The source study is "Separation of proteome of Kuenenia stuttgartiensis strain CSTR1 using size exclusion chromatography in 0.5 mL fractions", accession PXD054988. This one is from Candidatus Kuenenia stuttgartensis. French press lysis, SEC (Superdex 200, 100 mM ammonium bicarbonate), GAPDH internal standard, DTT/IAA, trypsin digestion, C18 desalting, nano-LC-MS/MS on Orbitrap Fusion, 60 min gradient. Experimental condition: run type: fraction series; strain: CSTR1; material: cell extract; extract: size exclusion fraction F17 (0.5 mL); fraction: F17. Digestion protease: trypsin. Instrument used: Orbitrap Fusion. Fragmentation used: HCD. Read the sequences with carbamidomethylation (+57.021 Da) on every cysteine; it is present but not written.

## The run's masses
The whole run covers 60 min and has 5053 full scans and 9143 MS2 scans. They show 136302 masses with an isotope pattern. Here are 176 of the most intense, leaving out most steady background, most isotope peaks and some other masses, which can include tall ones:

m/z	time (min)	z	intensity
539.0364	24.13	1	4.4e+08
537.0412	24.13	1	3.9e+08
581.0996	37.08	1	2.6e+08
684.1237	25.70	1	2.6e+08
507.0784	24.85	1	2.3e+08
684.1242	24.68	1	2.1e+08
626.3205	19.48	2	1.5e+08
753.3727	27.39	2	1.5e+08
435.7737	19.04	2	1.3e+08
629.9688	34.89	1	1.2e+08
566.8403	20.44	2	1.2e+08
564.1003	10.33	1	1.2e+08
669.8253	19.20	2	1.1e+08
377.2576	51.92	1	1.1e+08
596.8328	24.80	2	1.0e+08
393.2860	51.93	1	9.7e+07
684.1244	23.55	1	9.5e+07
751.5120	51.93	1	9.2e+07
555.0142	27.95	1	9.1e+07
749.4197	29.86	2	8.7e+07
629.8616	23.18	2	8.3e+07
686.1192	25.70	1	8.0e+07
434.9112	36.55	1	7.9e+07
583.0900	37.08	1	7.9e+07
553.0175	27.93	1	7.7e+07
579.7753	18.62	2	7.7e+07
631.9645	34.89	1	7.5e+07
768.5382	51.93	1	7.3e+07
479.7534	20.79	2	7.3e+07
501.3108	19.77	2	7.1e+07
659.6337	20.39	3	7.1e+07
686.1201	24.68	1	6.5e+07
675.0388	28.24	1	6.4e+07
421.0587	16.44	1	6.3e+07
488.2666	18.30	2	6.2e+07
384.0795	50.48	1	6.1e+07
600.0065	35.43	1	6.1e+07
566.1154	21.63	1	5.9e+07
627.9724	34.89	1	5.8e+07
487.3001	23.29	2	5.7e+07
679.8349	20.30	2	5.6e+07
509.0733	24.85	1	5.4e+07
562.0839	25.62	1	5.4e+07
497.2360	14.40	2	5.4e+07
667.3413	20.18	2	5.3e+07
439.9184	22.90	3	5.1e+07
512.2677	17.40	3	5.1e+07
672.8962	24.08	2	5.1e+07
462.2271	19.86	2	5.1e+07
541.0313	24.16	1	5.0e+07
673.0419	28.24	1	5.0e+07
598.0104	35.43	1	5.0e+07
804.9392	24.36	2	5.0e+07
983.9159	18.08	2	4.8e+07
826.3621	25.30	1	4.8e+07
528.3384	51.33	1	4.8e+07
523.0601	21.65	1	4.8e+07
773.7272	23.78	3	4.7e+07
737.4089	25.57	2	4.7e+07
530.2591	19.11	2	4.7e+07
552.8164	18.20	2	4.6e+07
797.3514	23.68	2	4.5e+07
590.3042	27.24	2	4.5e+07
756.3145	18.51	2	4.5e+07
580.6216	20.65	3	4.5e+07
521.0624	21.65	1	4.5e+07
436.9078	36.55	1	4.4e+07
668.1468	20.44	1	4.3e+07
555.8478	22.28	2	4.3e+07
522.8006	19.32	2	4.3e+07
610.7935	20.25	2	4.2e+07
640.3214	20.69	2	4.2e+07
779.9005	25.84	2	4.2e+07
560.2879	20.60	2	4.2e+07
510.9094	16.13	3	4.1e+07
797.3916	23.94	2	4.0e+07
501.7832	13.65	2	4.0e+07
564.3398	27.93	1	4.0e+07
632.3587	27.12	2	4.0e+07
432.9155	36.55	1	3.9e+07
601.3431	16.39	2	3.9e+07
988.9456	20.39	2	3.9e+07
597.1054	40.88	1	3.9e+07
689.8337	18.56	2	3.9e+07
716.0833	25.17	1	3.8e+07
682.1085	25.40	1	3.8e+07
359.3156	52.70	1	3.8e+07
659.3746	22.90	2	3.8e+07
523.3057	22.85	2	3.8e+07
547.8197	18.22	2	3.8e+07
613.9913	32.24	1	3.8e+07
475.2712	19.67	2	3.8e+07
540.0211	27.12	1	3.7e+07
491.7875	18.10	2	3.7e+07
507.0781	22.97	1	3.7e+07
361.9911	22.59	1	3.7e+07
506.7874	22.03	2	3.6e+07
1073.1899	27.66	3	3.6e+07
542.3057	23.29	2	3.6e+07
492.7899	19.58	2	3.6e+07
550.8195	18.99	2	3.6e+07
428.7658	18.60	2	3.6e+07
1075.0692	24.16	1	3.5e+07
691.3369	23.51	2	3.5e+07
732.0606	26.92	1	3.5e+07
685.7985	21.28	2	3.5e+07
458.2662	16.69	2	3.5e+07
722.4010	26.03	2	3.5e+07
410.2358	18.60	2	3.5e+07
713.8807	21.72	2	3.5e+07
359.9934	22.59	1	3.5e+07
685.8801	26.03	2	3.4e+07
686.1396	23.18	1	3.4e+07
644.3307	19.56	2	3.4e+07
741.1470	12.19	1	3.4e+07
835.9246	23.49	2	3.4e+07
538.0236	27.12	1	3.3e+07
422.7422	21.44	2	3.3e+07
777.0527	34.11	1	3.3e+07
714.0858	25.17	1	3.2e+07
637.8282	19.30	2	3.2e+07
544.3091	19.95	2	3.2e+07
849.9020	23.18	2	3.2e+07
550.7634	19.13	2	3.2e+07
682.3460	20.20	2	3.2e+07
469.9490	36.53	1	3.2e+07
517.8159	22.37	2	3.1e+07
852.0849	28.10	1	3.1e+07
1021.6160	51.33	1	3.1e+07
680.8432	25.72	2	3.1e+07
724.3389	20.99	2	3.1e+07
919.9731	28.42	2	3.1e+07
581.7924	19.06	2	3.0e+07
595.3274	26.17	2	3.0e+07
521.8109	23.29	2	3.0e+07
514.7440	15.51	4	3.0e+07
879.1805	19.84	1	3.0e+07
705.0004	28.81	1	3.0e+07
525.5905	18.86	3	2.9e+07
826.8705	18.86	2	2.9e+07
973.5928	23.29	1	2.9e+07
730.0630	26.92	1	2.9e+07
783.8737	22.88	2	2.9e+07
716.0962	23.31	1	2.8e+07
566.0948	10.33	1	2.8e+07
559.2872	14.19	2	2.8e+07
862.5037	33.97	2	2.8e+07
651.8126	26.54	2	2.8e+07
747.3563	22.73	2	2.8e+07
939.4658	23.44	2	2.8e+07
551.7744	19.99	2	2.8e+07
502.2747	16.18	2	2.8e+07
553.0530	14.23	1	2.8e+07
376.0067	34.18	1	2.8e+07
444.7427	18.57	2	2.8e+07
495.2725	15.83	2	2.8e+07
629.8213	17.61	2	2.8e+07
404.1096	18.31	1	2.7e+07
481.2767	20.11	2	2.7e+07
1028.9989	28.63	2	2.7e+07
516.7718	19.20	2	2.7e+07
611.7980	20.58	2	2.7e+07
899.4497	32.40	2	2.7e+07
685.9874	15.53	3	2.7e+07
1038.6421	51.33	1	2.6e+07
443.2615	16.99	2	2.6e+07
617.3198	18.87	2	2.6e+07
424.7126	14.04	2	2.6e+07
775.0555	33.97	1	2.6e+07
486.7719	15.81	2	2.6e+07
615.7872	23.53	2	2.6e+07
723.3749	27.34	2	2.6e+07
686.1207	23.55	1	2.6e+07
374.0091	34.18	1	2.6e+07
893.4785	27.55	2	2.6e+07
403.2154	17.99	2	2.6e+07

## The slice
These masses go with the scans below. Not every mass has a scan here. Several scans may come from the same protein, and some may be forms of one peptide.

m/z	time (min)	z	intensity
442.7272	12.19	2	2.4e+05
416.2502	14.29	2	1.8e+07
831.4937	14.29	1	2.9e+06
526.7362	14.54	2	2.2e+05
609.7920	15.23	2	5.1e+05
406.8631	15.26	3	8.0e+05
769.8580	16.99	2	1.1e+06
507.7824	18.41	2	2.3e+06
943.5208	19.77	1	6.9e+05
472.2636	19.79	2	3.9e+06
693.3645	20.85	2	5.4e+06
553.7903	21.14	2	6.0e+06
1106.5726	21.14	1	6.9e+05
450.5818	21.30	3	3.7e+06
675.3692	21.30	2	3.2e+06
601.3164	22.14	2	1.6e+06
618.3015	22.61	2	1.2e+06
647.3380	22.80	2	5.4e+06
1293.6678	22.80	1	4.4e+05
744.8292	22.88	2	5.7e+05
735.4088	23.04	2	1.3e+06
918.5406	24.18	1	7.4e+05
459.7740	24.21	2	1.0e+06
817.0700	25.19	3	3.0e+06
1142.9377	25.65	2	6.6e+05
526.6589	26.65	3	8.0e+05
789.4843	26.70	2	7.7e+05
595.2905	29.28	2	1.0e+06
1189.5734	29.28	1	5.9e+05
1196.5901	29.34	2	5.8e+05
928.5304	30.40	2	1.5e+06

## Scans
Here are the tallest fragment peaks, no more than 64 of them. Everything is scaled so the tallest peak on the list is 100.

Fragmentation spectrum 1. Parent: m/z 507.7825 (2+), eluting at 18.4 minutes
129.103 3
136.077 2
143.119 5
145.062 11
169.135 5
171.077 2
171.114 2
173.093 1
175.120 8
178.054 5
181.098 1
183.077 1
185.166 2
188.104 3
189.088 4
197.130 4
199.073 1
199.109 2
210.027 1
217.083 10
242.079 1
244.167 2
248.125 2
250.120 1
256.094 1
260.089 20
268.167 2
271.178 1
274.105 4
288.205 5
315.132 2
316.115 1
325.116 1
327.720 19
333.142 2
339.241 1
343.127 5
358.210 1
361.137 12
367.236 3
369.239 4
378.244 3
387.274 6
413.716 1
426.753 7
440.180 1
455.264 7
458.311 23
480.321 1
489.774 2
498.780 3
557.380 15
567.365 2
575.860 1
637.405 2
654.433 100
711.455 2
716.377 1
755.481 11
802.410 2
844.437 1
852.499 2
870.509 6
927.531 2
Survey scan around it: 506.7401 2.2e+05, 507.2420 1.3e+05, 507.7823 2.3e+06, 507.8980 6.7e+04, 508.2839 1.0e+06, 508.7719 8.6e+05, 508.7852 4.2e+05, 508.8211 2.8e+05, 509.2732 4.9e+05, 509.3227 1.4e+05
Peak labels:
175.120  y1
288.205  y2
387.274  y3
458.311  y4
557.380  y5
654.433  y6
327.720  y6(2+)
755.481  y7
378.244  y7(2+)
870.509  y8
927.531  y9
145.062  b2
260.089  b3
361.137  b4
271.178  y2-17
637.405  y6-17
369.239  y7-18(2+)
852.499  y8-18
426.753  y8-18(2+)
455.264  y9-18(2+)
242.079  b3-18
343.127  b4-18
440.180  b5-18
333.142  a4
498.780  prec-18(2+)
143.119  VA-28 internal
169.135  PV-28 internal
171.114  VA internal
181.098  TP-18 internal
189.088  DT-28 internal
197.130  PV internal
199.073  DT-18 internal
199.109  TP internal
217.083  DT internal
256.094  GDT-18 internal
268.167  PVA internal
274.105  GDT internal
367.236  PVAV internal
480.321  PVAVI internal
Rank 1: SGDTPVAVIR
Chance of being right: 0.99

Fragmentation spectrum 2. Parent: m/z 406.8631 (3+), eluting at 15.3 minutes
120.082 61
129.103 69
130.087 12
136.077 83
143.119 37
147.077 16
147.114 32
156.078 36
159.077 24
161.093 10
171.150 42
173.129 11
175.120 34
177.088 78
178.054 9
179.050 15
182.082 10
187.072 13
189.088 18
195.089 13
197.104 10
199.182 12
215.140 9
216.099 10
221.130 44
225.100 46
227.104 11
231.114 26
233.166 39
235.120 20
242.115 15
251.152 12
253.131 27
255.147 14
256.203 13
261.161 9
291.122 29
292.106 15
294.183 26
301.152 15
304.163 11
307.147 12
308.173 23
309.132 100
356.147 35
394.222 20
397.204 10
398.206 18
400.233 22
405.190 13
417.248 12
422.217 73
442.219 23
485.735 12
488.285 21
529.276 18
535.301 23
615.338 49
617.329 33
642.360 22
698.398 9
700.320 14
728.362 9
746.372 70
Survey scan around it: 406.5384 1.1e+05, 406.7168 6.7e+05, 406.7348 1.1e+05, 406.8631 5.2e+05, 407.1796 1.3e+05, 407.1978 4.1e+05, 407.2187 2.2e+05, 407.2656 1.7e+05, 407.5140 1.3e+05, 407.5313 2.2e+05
Peak labels:
175.120  y1
304.163  y2
417.248  y3
488.285  y4
617.329  y5
746.372  y6
442.219  y7(2+)
485.735  y8(2+)
728.362  y6-18
231.114  b2-18
221.130  a2
120.082  imm(F)
Rank 1: TFSHEEAIER
Chance of being right: 0.99

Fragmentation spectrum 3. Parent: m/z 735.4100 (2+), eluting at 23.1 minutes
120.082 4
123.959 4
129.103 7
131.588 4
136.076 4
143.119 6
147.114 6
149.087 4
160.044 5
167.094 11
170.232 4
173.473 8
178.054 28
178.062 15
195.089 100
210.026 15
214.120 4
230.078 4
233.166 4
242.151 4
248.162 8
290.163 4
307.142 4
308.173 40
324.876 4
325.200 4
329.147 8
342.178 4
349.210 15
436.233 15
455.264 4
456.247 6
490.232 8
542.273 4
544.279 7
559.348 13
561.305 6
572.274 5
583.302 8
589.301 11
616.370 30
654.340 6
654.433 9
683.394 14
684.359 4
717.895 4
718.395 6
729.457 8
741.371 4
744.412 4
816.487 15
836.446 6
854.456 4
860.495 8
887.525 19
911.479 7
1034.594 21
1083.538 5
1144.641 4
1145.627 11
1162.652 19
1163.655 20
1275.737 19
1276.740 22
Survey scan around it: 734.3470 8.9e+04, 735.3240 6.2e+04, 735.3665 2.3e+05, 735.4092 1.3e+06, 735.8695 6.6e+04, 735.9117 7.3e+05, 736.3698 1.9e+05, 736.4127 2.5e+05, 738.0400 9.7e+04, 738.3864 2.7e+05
Peak labels:
147.114  y1
248.162  y2
349.210  y3
559.348  y5
616.370  y6
729.457  y7
816.487  y8
887.525  y9
1034.594  y10
1162.652  y11
1275.737  y12
195.089  b2
308.173  b3
436.233  b4
583.302  b5
654.340  b6
741.371  b7
854.456  b8
911.479  b9
456.247  b9(2+)
129.103  y1-18
1144.641  y11-18
1145.627  y11-17
290.163  b3-18
836.446  b8-18
167.094  a2
242.151  IQ internal
120.082  imm(F)
1163.655  y11 isotope
1276.740  y12 isotope
Rank 1: GHIQFASIGPITTK
Chance of being right: 0.99

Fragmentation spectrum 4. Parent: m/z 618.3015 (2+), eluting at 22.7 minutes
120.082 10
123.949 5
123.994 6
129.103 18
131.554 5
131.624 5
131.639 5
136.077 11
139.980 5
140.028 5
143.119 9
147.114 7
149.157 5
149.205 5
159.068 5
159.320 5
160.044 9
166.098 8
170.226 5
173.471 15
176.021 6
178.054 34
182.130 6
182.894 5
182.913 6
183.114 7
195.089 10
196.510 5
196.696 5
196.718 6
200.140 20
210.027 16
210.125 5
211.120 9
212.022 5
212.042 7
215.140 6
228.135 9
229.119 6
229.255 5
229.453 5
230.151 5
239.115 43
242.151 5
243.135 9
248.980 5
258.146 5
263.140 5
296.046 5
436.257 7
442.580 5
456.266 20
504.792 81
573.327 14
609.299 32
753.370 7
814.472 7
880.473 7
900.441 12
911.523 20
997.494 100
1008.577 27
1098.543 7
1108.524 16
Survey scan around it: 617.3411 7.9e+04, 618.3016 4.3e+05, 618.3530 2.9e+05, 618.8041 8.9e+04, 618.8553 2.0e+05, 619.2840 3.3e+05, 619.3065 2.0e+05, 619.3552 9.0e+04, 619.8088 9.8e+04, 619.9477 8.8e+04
Peak labels:
753.370  y6
900.441  y7
997.494  y8
1098.543  y9
239.115  b2
211.120  a2
609.299  prec-18(2+)
120.082  imm(F)
136.077  imm(Y)
Rank 1: HTPFFNGYRP
Chance of being right: 0.80

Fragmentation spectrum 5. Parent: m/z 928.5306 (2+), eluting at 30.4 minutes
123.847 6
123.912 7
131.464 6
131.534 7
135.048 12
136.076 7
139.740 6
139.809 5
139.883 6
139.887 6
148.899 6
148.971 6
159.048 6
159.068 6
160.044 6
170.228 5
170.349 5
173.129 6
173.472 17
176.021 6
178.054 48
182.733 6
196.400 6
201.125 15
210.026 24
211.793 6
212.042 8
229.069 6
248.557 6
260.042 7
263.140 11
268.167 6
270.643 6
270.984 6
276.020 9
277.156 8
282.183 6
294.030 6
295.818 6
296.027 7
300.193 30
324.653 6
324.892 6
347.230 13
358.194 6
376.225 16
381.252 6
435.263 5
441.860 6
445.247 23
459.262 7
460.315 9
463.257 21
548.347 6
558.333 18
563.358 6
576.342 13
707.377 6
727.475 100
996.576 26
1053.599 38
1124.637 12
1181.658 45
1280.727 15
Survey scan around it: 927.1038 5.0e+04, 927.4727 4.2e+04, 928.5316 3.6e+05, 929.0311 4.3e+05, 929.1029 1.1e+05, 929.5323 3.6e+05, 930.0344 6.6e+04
Peak labels:
347.230  y3
460.315  y4
727.475  y7
996.576  y10
1053.599  y11
1124.637  y12
1181.658  y13
1280.727  y14
201.125  b2
300.193  b3
463.257  b4
576.342  b5
282.183  b3-18
445.247  b4-18
558.333  b5-18
173.129  a2
435.263  a4
548.347  a5
263.140  VY internal
268.167  PGL internal
277.156  YL internal
376.225  IVY internal
381.252  PGLI internal
136.076  imm(Y)
Rank 1: SIVYLVGAGPGDPGLITVK
Chance of being right: 0.99

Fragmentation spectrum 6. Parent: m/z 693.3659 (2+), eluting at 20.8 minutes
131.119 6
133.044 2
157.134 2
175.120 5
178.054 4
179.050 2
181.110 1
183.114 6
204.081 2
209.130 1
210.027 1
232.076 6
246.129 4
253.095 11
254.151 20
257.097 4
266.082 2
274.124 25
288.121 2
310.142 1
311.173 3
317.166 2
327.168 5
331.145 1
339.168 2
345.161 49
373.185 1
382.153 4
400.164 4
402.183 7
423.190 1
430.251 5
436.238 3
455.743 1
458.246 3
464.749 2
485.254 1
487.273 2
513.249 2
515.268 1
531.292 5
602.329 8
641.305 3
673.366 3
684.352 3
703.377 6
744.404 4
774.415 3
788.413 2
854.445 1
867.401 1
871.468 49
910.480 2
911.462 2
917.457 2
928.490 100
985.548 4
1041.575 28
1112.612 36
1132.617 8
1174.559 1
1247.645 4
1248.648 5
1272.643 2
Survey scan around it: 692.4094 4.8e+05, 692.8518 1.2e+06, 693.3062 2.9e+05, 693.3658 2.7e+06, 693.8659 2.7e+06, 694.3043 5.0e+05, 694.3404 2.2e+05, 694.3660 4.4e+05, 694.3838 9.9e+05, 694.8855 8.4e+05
Peak labels:
175.120  y1
531.292  y5
602.329  y6
703.377  y7
774.415  y8
871.468  y9
436.238  y9(2+)
928.490  y10
464.749  y10(2+)
1041.575  y11
1112.612  y12
1272.643  y13
274.124  b2
345.161  b3
458.246  b4
515.268  b5
854.445  y9-17
910.480  y10-18
911.462  y10-17
455.743  y10-18(2+)
246.129  a2
317.166  a3
430.251  a4
487.273  a5
204.081  CA-28 internal
232.076  CA internal
327.168  GPAT internal
402.183  CAIG internal
133.044  imm(C(cam))
Rank 1: ICAIGPATAGGIER
Chance of being right: 0.99

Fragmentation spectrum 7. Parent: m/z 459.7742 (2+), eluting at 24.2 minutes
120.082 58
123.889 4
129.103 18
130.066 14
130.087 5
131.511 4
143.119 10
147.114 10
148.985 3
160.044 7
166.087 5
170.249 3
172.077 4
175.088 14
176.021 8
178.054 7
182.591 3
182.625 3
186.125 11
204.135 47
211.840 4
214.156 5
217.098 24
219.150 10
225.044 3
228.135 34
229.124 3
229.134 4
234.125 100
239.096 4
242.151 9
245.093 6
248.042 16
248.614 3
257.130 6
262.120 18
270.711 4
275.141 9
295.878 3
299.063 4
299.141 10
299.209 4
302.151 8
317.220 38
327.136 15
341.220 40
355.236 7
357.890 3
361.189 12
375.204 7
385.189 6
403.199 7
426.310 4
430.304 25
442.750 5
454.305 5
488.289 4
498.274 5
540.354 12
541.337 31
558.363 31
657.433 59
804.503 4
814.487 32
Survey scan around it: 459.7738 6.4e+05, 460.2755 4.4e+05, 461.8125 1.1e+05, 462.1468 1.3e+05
Peak labels:
147.114  y1
204.135  y2
317.220  y3
430.304  y4
558.363  y5
657.433  y6
804.503  y7
262.120  b2
361.189  b3
129.103  y1-18
130.087  y1-17
186.125  y2-18
299.209  y3-18
541.337  y5-17
245.093  b2-17
234.125  a2
214.156  QL-28 internal
228.135  VQ internal
242.151  QL internal
341.220  VQL internal
355.236  QLI internal
375.204  FVQ internal
454.305  VQLI internal
488.289  FVQL internal
120.082  imm(F)
Rank 1: NFVQLIGK
Chance of being right: 0.99

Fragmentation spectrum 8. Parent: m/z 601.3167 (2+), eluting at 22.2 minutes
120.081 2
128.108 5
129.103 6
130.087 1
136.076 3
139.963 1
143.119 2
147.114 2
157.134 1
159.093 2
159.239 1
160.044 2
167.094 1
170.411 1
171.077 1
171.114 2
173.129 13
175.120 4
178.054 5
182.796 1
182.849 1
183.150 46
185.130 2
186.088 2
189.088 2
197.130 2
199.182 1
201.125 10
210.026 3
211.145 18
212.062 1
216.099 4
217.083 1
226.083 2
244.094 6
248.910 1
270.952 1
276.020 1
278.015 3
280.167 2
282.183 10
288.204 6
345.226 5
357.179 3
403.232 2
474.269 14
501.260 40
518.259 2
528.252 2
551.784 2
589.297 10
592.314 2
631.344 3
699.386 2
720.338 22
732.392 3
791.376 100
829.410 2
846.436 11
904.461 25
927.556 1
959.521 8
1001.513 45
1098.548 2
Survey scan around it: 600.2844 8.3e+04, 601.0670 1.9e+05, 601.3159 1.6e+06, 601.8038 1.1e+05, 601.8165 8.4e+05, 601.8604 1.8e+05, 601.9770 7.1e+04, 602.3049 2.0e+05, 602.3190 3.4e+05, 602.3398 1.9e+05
Peak labels:
175.120  y1
288.204  y2
345.226  y3
474.269  y4
589.297  y5
720.338  y6
791.376  y7
904.461  y8
1001.513  y9
501.260  y9(2+)
551.784  y10(2+)
201.125  b2
280.167  b3-18
173.129  a2
592.314  prec-18(2+)
143.119  GL-28 internal
157.134  IA-28 internal
171.114  GL internal
183.150  PI-28 internal
185.130  IA internal
211.145  PI internal
282.183  PIA internal
528.252  PIAMD internal
Rank 1: VTPIAMDEGLR
Chance of being right: 0.99

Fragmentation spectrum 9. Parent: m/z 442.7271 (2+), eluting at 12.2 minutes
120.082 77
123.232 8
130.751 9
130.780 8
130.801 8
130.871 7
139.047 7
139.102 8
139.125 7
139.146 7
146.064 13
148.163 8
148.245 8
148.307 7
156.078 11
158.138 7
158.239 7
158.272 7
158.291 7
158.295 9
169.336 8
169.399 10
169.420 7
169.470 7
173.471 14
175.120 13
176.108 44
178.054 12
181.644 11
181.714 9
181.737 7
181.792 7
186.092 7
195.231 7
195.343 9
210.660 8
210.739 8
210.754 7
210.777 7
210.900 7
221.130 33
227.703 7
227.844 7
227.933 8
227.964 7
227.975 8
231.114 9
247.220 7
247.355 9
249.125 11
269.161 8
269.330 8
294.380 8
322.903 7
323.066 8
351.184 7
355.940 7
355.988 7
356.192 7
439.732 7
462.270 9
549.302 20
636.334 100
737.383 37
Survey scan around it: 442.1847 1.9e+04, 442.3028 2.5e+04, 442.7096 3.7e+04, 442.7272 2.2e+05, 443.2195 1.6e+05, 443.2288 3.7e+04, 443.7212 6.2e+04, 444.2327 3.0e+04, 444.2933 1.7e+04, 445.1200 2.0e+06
Peak labels:
175.120  y1
462.270  y4
549.302  y5
636.334  y6
737.383  y7
249.125  b2
231.114  b2-18
221.130  a2
120.082  imm(F)
Rank 1: FTSSSTVR
Chance of being right: 0.99

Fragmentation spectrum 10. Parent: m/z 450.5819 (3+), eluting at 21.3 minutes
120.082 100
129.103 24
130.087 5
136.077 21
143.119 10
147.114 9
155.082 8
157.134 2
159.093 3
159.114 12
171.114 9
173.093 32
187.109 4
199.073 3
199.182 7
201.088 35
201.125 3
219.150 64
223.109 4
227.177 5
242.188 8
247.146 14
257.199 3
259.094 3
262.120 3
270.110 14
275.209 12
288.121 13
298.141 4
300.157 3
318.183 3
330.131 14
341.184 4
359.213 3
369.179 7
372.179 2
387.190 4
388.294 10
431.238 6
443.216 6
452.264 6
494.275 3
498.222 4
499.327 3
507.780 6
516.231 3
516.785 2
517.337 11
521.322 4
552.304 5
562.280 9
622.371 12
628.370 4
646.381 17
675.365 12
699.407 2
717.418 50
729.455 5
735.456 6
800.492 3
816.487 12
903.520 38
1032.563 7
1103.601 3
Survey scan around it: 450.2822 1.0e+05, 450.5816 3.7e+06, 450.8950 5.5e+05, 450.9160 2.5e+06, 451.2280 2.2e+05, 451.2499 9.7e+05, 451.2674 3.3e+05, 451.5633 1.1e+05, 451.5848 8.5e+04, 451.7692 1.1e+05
Peak labels:
147.114  y1
275.209  y2
388.294  y3
517.337  y4
646.381  y5
717.418  y6
359.213  y6(2+)
816.487  y7
903.520  y8
452.264  y8(2+)
1032.563  y9
516.785  y9(2+)
1103.601  y10
552.304  y10(2+)
247.146  b2
318.183  b3
129.103  y1-18
130.087  y1-17
257.199  y2-18
499.327  y4-18
628.370  y5-18
699.407  y6-18
507.780  y9-18(2+)
219.150  a2
143.119  VA-28 internal
159.114  SV-28 internal
171.114  VA internal
173.093  AE-28 internal
187.109  SV internal
201.088  AE internal
242.188  LK internal
259.094  EE internal
270.110  AES-18 internal
288.121  AES internal
300.157  VAE internal
330.131  AEE internal
372.179  EEL internal
387.190  VAES internal
443.216  AEEL internal
120.082  imm(F)
Rank 1: FVAESVAEELKK
Chance of being right: 0.99

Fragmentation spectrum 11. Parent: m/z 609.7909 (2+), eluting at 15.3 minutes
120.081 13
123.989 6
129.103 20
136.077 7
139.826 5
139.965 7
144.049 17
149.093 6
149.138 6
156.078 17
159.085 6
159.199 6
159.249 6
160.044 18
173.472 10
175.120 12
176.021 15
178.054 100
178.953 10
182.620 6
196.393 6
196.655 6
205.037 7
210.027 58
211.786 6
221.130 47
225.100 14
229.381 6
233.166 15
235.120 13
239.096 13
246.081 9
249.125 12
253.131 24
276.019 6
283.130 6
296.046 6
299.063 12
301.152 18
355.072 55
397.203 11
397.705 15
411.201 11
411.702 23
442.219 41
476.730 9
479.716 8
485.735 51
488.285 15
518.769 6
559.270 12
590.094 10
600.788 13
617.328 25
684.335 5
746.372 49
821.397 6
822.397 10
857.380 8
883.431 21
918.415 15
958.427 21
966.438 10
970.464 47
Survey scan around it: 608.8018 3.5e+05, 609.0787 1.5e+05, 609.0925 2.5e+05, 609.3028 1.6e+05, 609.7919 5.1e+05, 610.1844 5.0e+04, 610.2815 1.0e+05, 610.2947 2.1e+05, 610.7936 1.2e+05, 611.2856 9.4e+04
Same neutral mass as scan 2, in a different charge state and at about the same time. The peaks in common include scan 2's y1, y4, y5, y6, y7(2+) and y8(2+).
Peak labels:
175.120  y1
488.285  y4
617.328  y5
746.372  y6
883.431  y7
442.219  y7(2+)
970.464  y8
485.735  y8(2+)
559.270  y9(2+)
249.125  b2
476.730  y8-18(2+)
221.130  a2
600.788  prec-18(2+)
120.081  imm(F)
Rank 1: TFSHEEAIER
Chance of being right: 0.99

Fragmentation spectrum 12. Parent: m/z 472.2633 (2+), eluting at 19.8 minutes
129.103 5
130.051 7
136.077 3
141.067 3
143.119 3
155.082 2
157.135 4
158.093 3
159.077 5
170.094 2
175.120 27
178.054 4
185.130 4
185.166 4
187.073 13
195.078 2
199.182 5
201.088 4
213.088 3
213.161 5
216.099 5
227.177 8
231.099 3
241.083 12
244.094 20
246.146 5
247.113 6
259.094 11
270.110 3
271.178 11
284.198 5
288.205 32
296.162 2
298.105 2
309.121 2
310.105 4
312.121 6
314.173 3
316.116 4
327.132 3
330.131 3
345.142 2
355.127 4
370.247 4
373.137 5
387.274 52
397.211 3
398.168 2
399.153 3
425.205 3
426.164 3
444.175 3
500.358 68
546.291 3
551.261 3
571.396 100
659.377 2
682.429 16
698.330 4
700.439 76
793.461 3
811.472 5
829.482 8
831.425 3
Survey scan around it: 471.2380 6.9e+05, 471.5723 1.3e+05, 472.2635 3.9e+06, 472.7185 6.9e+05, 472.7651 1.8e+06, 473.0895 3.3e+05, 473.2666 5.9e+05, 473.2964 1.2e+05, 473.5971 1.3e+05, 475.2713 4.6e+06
Peak labels:
175.120  y1
288.205  y2
387.274  y3
500.358  y4
571.396  y5
700.439  y6
829.482  y7
244.094  b3
373.137  b4
444.175  b5
158.093  y1-17
271.178  y2-17
370.247  y3-17
682.429  y6-18
811.472  y7-18
355.127  b4-18
426.164  b5-18
216.099  a3
345.142  a4
157.135  AL-28 internal
159.077  GE-28 internal
185.130  AL internal
185.166  LV-28 internal
187.073  GE internal
201.088  EA internal
213.161  LV internal
231.099  EE-28 internal
241.083  EE-18 internal
259.094  EE internal
284.198  ALV internal
296.162  EAL-18 internal
298.105  GEE-18 internal
312.121  EEA-18 internal
314.173  EAL internal
316.116  GEE internal
330.131  EEA internal
Rank 1: GGEEALVLR
Chance of being right: 0.99

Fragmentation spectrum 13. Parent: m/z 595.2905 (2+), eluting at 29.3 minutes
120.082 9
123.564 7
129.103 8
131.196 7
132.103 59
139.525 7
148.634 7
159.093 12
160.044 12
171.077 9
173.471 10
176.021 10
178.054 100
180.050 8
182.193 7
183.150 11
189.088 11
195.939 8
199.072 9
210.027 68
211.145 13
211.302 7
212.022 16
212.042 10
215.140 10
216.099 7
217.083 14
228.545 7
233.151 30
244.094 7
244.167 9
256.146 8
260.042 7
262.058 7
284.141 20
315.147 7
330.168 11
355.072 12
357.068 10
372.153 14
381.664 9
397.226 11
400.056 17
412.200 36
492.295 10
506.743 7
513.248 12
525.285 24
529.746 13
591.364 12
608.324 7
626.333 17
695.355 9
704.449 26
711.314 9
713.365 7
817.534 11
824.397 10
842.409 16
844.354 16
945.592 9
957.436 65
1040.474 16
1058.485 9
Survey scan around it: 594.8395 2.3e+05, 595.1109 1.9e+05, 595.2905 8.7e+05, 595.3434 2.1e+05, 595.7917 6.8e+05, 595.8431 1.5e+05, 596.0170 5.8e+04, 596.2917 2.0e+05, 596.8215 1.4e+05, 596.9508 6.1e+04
Peak labels:
132.103  y1
233.151  y2
211.145  b2
397.226  b3
525.285  b4
626.333  b5
713.365  b6
842.409  b7
957.436  b8
1058.485  b9
215.140  y2-18
330.168  y3-18
608.324  b5-18
695.355  b6-18
824.397  b7-18
1040.474  b9-18
183.150  a2
412.200  PWQ internal
513.248  PWQT internal
159.093  imm(W)
Rank 1: LPWQTSEDTL
Chance of being right: 0.95

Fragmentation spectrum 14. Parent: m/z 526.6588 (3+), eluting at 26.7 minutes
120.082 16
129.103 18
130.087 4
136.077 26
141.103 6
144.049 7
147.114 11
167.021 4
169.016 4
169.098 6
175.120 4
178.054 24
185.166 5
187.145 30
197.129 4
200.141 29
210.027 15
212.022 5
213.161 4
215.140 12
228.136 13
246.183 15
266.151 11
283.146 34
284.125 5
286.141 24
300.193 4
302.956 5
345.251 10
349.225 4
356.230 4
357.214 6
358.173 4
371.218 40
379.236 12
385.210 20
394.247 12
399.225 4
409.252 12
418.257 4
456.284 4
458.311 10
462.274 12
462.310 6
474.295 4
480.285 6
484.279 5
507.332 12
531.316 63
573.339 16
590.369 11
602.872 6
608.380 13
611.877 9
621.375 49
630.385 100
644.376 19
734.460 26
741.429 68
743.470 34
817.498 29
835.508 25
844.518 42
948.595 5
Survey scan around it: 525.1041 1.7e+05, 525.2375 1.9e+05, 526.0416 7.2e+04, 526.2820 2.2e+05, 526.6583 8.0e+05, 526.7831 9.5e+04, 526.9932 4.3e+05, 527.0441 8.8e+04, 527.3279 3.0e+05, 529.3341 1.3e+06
Peak labels:
147.114  y1
246.183  y2
345.251  y3
474.295  y4
531.316  y5
630.385  y6
743.470  y7
844.518  y8
611.877  y12(2+)
228.136  b2
356.230  b3
621.375  b6
734.460  b7
835.508  b8
418.257  b8(2+)
948.595  b9
129.103  y1-18
130.087  y1-17
456.284  y4-18
602.872  y12-18(2+)
817.498  b8-18
409.252  b8-18(2+)
200.141  a2
141.103  PA-28 internal
169.098  PA internal
185.166  IV-28 internal
187.145  IT-28 internal
197.129  IT-18 internal
213.161  IV internal
215.140  IT internal
266.151  PPA internal
286.141  VGE internal
379.236  PPAI internal
385.210  VGEV internal
394.247  KPPA internal
399.225  IVGE internal
480.285  PPAIT internal
Rank 1: NIKPPAITIVGEVVK
Chance of being right: 0.99

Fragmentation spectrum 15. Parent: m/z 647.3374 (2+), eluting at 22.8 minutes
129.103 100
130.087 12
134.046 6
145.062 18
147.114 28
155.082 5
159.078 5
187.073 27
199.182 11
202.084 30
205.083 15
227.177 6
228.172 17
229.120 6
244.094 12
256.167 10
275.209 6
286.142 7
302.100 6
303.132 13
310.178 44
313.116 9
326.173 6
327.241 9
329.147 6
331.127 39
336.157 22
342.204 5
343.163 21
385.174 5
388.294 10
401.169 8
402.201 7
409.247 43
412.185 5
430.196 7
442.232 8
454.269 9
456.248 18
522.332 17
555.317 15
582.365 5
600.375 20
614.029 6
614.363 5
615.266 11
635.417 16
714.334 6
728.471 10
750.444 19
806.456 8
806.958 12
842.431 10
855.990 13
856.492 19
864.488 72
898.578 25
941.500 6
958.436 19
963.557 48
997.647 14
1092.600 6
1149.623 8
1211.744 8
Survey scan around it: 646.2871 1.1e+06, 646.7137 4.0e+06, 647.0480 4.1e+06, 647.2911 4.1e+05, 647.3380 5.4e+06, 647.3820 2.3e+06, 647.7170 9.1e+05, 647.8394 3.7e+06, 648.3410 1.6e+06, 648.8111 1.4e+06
Peak labels:
147.114  y1
310.178  y2
409.247  y3
522.332  y4
635.417  y5
750.444  y6
864.488  y7
963.557  y8
1092.600  y9
1149.623  y10
145.062  b2
202.084  b3
331.127  b4
430.196  b5
129.103  y1-18
130.087  y1-17
313.116  b4-18
412.185  b5-18
303.132  a4
402.201  a5
159.078  GE-28 internal
187.073  GE internal
199.182  LI-28 internal
227.177  LI internal
229.120  EV internal
244.094  GGE internal
286.142  GEV internal
329.147  VND internal
342.204  DLI internal
343.163  EVN internal
442.232  VNDL internal
456.248  NDLI internal
Rank 1: SGGEVNDLIVYK
Chance of being right: 0.99
Likely also present: VKVGDEVDVVGIKPDIKK, charge 3, m/z 646.71; its peaks: b2 228.172, y2 275.209, b3 327.241, y3 388.294, y5 600.375, y6 728.471, b8 842.431, y8 898.578, b9 941.500, y9 997.647, y11 1211.744

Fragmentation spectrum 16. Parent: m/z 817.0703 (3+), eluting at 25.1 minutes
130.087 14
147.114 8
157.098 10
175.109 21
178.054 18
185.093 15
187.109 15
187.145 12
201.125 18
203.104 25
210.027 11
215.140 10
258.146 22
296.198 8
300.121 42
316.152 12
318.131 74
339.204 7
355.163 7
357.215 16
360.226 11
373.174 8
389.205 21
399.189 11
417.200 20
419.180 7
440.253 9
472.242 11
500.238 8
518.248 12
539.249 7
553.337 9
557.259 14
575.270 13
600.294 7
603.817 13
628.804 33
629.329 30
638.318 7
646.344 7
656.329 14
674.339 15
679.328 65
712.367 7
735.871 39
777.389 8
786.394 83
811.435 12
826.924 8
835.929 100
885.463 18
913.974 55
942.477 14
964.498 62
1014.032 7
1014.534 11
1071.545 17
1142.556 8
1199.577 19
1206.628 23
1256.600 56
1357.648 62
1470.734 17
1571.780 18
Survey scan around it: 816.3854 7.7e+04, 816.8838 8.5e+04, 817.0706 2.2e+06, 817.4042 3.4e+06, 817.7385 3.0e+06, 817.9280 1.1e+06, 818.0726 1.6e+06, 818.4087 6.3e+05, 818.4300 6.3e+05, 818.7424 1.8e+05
Peak labels: none
Rank 1: no confident match

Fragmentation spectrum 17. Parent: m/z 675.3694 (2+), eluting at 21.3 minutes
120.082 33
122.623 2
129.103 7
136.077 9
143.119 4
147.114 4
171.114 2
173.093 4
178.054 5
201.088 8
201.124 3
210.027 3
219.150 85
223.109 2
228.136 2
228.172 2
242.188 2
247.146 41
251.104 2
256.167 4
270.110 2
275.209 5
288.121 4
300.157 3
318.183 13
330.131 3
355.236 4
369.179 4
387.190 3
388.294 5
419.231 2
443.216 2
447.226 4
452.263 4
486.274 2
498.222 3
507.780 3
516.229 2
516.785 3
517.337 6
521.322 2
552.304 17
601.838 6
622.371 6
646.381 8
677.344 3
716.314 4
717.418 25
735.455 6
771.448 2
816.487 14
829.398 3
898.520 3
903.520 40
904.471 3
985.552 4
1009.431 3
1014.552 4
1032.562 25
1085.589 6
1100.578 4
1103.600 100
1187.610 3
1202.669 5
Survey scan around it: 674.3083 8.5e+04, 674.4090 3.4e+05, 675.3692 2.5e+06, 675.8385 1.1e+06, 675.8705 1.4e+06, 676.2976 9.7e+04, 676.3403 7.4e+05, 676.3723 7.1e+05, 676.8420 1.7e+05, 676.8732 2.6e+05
The same neutral mass as scan 10, at another charge and at about the same time. Recurring here: that scan's y6, y7, y8, y8(2+), y9, y9(2+), y10 and y10(2+).
Peak labels:
147.114  y1
275.209  y2
388.294  y3
517.337  y4
646.381  y5
717.418  y6
816.487  y7
903.520  y8
452.263  y8(2+)
1032.562  y9
516.785  y9(2+)
1103.600  y10
552.304  y10(2+)
1202.669  y11
601.838  y11(2+)
247.146  b2
318.183  b3
447.226  b4
129.103  y1-18
1014.552  y9-18
507.780  y9-18(2+)
1085.589  y10-18
219.150  a2
419.231  a4
143.119  VA-28 internal
171.114  VA internal
173.093  AE-28 internal
201.088  AE internal
242.188  LK internal
270.110  AES-18 internal
288.121  AES internal
300.157  VAE internal
330.131  AEE internal
387.190  VAES internal
443.216  AEEL internal
120.082  imm(F)
Rank 1: FVAESVAEELKK
Chance of being right: 0.99

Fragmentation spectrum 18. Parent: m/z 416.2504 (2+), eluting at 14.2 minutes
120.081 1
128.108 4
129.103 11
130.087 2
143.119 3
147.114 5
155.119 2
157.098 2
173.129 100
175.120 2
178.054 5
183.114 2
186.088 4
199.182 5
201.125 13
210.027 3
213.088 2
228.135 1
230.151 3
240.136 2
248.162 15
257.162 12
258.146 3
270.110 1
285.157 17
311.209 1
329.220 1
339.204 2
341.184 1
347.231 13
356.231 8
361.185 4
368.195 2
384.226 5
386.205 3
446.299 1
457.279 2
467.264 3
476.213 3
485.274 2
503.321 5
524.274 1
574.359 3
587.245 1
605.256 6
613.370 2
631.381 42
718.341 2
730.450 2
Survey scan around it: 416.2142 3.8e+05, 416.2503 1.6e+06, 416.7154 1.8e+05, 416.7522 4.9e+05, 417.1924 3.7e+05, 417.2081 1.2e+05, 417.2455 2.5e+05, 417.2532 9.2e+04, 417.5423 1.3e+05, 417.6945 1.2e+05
Peak labels:
147.114  y1
248.162  y2
347.231  y3
446.299  y4
503.321  y5
574.359  y6
631.381  y7
730.450  y8
201.125  b2
258.146  b3
386.205  b5
485.274  b6
129.103  y1-18
130.087  y1-17
329.220  y3-18
613.370  y7-18
183.114  b2-18
240.136  b3-18
368.195  b5-18
467.264  b6-18
173.129  a2
230.151  a3
457.279  a6
157.098  VG internal
186.088  GAG internal
228.135  VGA internal
285.157  VGAG internal
Rank 1: TVGAGVVTK
Chance of being right: 0.99

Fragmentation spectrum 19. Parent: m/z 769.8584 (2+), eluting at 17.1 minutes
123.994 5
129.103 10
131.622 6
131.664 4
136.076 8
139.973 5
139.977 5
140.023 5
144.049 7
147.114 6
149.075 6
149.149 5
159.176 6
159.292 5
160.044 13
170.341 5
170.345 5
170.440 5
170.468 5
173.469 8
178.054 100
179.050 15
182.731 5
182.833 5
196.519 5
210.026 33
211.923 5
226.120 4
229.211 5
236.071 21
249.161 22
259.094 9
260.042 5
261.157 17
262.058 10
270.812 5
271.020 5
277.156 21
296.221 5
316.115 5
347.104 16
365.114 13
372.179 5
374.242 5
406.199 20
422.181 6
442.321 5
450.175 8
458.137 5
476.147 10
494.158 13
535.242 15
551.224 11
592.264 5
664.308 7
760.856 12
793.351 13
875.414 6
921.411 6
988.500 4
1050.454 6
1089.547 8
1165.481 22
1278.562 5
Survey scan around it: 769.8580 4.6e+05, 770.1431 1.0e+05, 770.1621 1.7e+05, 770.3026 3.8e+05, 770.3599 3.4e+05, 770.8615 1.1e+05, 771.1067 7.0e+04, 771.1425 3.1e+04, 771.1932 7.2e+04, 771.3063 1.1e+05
Peak labels:
147.114  y1
261.157  y2
374.242  y3
875.414  y7
988.500  y8
1089.547  y9
450.175  b5
551.224  b6
664.308  b7
793.351  b8
921.411  b9
1050.454  b10
1165.481  b11
1278.562  b12
129.103  y1-18
422.181  a5
760.856  prec-18(2+)
Rank 1: (-17.03)-QGGSHTLEQEDINK
Chance of being right: 0.99

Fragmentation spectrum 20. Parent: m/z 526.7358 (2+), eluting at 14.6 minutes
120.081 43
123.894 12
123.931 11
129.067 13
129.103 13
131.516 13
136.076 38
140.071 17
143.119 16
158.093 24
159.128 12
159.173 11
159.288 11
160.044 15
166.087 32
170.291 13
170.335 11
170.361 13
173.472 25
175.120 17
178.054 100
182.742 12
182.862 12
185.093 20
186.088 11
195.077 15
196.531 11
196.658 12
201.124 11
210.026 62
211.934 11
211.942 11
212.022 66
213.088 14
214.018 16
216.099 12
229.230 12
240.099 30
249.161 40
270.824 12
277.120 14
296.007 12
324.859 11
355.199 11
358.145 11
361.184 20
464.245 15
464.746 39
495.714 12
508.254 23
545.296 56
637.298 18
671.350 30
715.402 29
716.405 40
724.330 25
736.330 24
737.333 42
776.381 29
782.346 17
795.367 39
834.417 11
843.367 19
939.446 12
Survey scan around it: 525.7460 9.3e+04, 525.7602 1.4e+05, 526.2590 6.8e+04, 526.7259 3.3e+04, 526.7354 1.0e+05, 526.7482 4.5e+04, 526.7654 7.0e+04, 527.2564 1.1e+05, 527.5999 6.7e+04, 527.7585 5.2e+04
Peak labels:
175.120  y1
361.184  y3
508.254  y4
637.298  y5
724.330  y6
795.367  y7
158.093  y1-17
240.099  b2-18
120.081  imm(F)
Rank 1: EQASEFADR
Chance of being right: 0.95

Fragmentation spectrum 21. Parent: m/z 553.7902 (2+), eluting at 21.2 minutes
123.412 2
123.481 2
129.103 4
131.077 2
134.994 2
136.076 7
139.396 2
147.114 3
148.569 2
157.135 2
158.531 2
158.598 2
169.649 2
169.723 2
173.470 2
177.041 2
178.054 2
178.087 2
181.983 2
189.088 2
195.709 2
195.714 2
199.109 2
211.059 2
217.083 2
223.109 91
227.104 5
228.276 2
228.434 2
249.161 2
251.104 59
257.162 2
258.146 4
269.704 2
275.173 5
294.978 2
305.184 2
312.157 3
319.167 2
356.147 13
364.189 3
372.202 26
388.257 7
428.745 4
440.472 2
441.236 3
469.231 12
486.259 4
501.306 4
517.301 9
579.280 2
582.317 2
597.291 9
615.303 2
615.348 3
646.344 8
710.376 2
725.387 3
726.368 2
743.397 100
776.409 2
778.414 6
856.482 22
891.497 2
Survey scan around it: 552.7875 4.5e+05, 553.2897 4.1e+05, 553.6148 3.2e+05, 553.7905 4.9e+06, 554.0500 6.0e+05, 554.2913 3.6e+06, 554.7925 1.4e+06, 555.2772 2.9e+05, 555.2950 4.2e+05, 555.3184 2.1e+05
Peak labels:
147.114  y1
275.173  y2
388.257  y3
517.301  y4
646.344  y5
743.397  y6
372.202  y6(2+)
856.482  y7
428.745  y7(2+)
251.104  b2
364.189  b3
129.103  y1-18
257.162  y2-18
258.146  y2-17
725.387  y6-18
726.368  y6-17
223.109  a2
199.109  PE-28 internal
227.104  PE internal
356.147  PEE internal
469.231  LPEE internal
597.291  PEELQ internal
136.076  imm(Y)
Rank 1: SYLPEELQK
Chance of being right: 0.99

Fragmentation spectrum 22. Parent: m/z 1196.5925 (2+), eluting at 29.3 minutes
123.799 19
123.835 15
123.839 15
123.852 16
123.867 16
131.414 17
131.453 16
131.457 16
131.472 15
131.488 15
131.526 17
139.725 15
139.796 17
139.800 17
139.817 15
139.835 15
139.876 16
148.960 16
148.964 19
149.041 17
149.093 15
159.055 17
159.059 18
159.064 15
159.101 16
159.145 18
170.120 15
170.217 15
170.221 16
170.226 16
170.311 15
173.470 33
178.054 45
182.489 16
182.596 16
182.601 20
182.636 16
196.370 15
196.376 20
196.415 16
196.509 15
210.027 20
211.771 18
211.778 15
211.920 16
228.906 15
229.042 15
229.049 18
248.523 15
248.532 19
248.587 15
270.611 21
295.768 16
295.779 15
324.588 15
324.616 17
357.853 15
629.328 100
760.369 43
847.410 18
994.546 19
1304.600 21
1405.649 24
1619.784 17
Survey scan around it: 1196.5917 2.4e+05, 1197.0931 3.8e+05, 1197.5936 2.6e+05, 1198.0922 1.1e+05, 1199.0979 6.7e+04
Peak labels:
629.328  y6
760.369  y7
1304.600  y13
1405.649  y14
1619.784  y16
Rank 1: TTDVTGVVTLTGGAEMVMPGDNVK
Chance of being right: 0.60

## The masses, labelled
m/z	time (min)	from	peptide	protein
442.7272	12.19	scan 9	FTSSSTVR	cobA
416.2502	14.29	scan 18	TVGAGVVTK	tufA
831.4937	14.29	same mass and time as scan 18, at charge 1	TVGAGVVTK	tufA
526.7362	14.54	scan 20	EQASEFADR	cobA
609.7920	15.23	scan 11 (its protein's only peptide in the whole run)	TFSHEEAIER	Uncharacterized protein (A0A2C9CJV6) (rests on one peptide)
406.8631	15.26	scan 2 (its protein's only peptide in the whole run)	TFSHEEAIER	Uncharacterized protein (A0A2C9CJV6) (rests on one peptide)
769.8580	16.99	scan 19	(-17.03)-QGGSHTLEQEDINK	cobA
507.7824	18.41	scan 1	SGDTPVAVIR	cobA
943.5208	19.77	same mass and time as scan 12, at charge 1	GGEEALVLR	cobA
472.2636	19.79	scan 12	GGEEALVLR	cobA
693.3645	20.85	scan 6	ICAIGPATAGGIER	cobA
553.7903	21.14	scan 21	SYLPEELQK	cobA
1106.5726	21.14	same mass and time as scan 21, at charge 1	SYLPEELQK	cobA
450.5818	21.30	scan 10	FVAESVAEELKK	cobA
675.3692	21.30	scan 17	FVAESVAEELKK	cobA
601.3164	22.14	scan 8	VTPIAMDEGLR	tufA
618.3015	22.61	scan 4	HTPFFNGYRP (uncertain)	tufA, if the peptide is right
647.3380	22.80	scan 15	SGGEVNDLIVYK	cobA
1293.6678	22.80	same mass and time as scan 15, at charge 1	SGGEVNDLIVYK	cobA
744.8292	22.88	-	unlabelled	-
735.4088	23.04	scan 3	GHIQFASIGPITTK	cobA
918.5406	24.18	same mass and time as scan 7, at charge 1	NFVQLIGK	cobA
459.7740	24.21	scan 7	NFVQLIGK	cobA
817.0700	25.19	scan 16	unlabelled	-
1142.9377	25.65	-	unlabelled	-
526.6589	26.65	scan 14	NIKPPAITIVGEVVK	cobA
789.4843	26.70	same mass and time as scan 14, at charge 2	NIKPPAITIVGEVVK	cobA
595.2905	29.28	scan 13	LPWQTSEDTL	TIGR04076 family protein (Q1PY40)
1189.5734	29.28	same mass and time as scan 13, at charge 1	LPWQTSEDTL	TIGR04076 family protein (Q1PY40)
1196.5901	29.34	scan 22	TTDVTGVVTLTGGAEMVMPGDNVK (uncertain)	tufA, if the peptide is right
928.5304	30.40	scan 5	SIVYLVGAGPGDPGLITVK	cobA

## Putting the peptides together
- Scans 1, 3, 5, 6, 7, 9, 10, 12, 14, 15, 17, 19, 20 and 21: 13 peptides of uroporphyrinogen-III C-methyltransferase (cobA, Q1Q2H6, Kuenenia stuttgartiensis). These scans cover residues 4-22, 59-72, 98-106, 191-200, 223-237, 262-270, 338-351, 363-374, 393-413, 438-453 and 461-474 of its 508 residues.
- Scans 8 and 18: 2 peptides of Elongation factor Tu (tufA, Q1Q123, Kuenenia stuttgartiensis). These scans cover residues 370-380 and 389-397 of its 400 residues. Scans 4 and 22 may belong here too.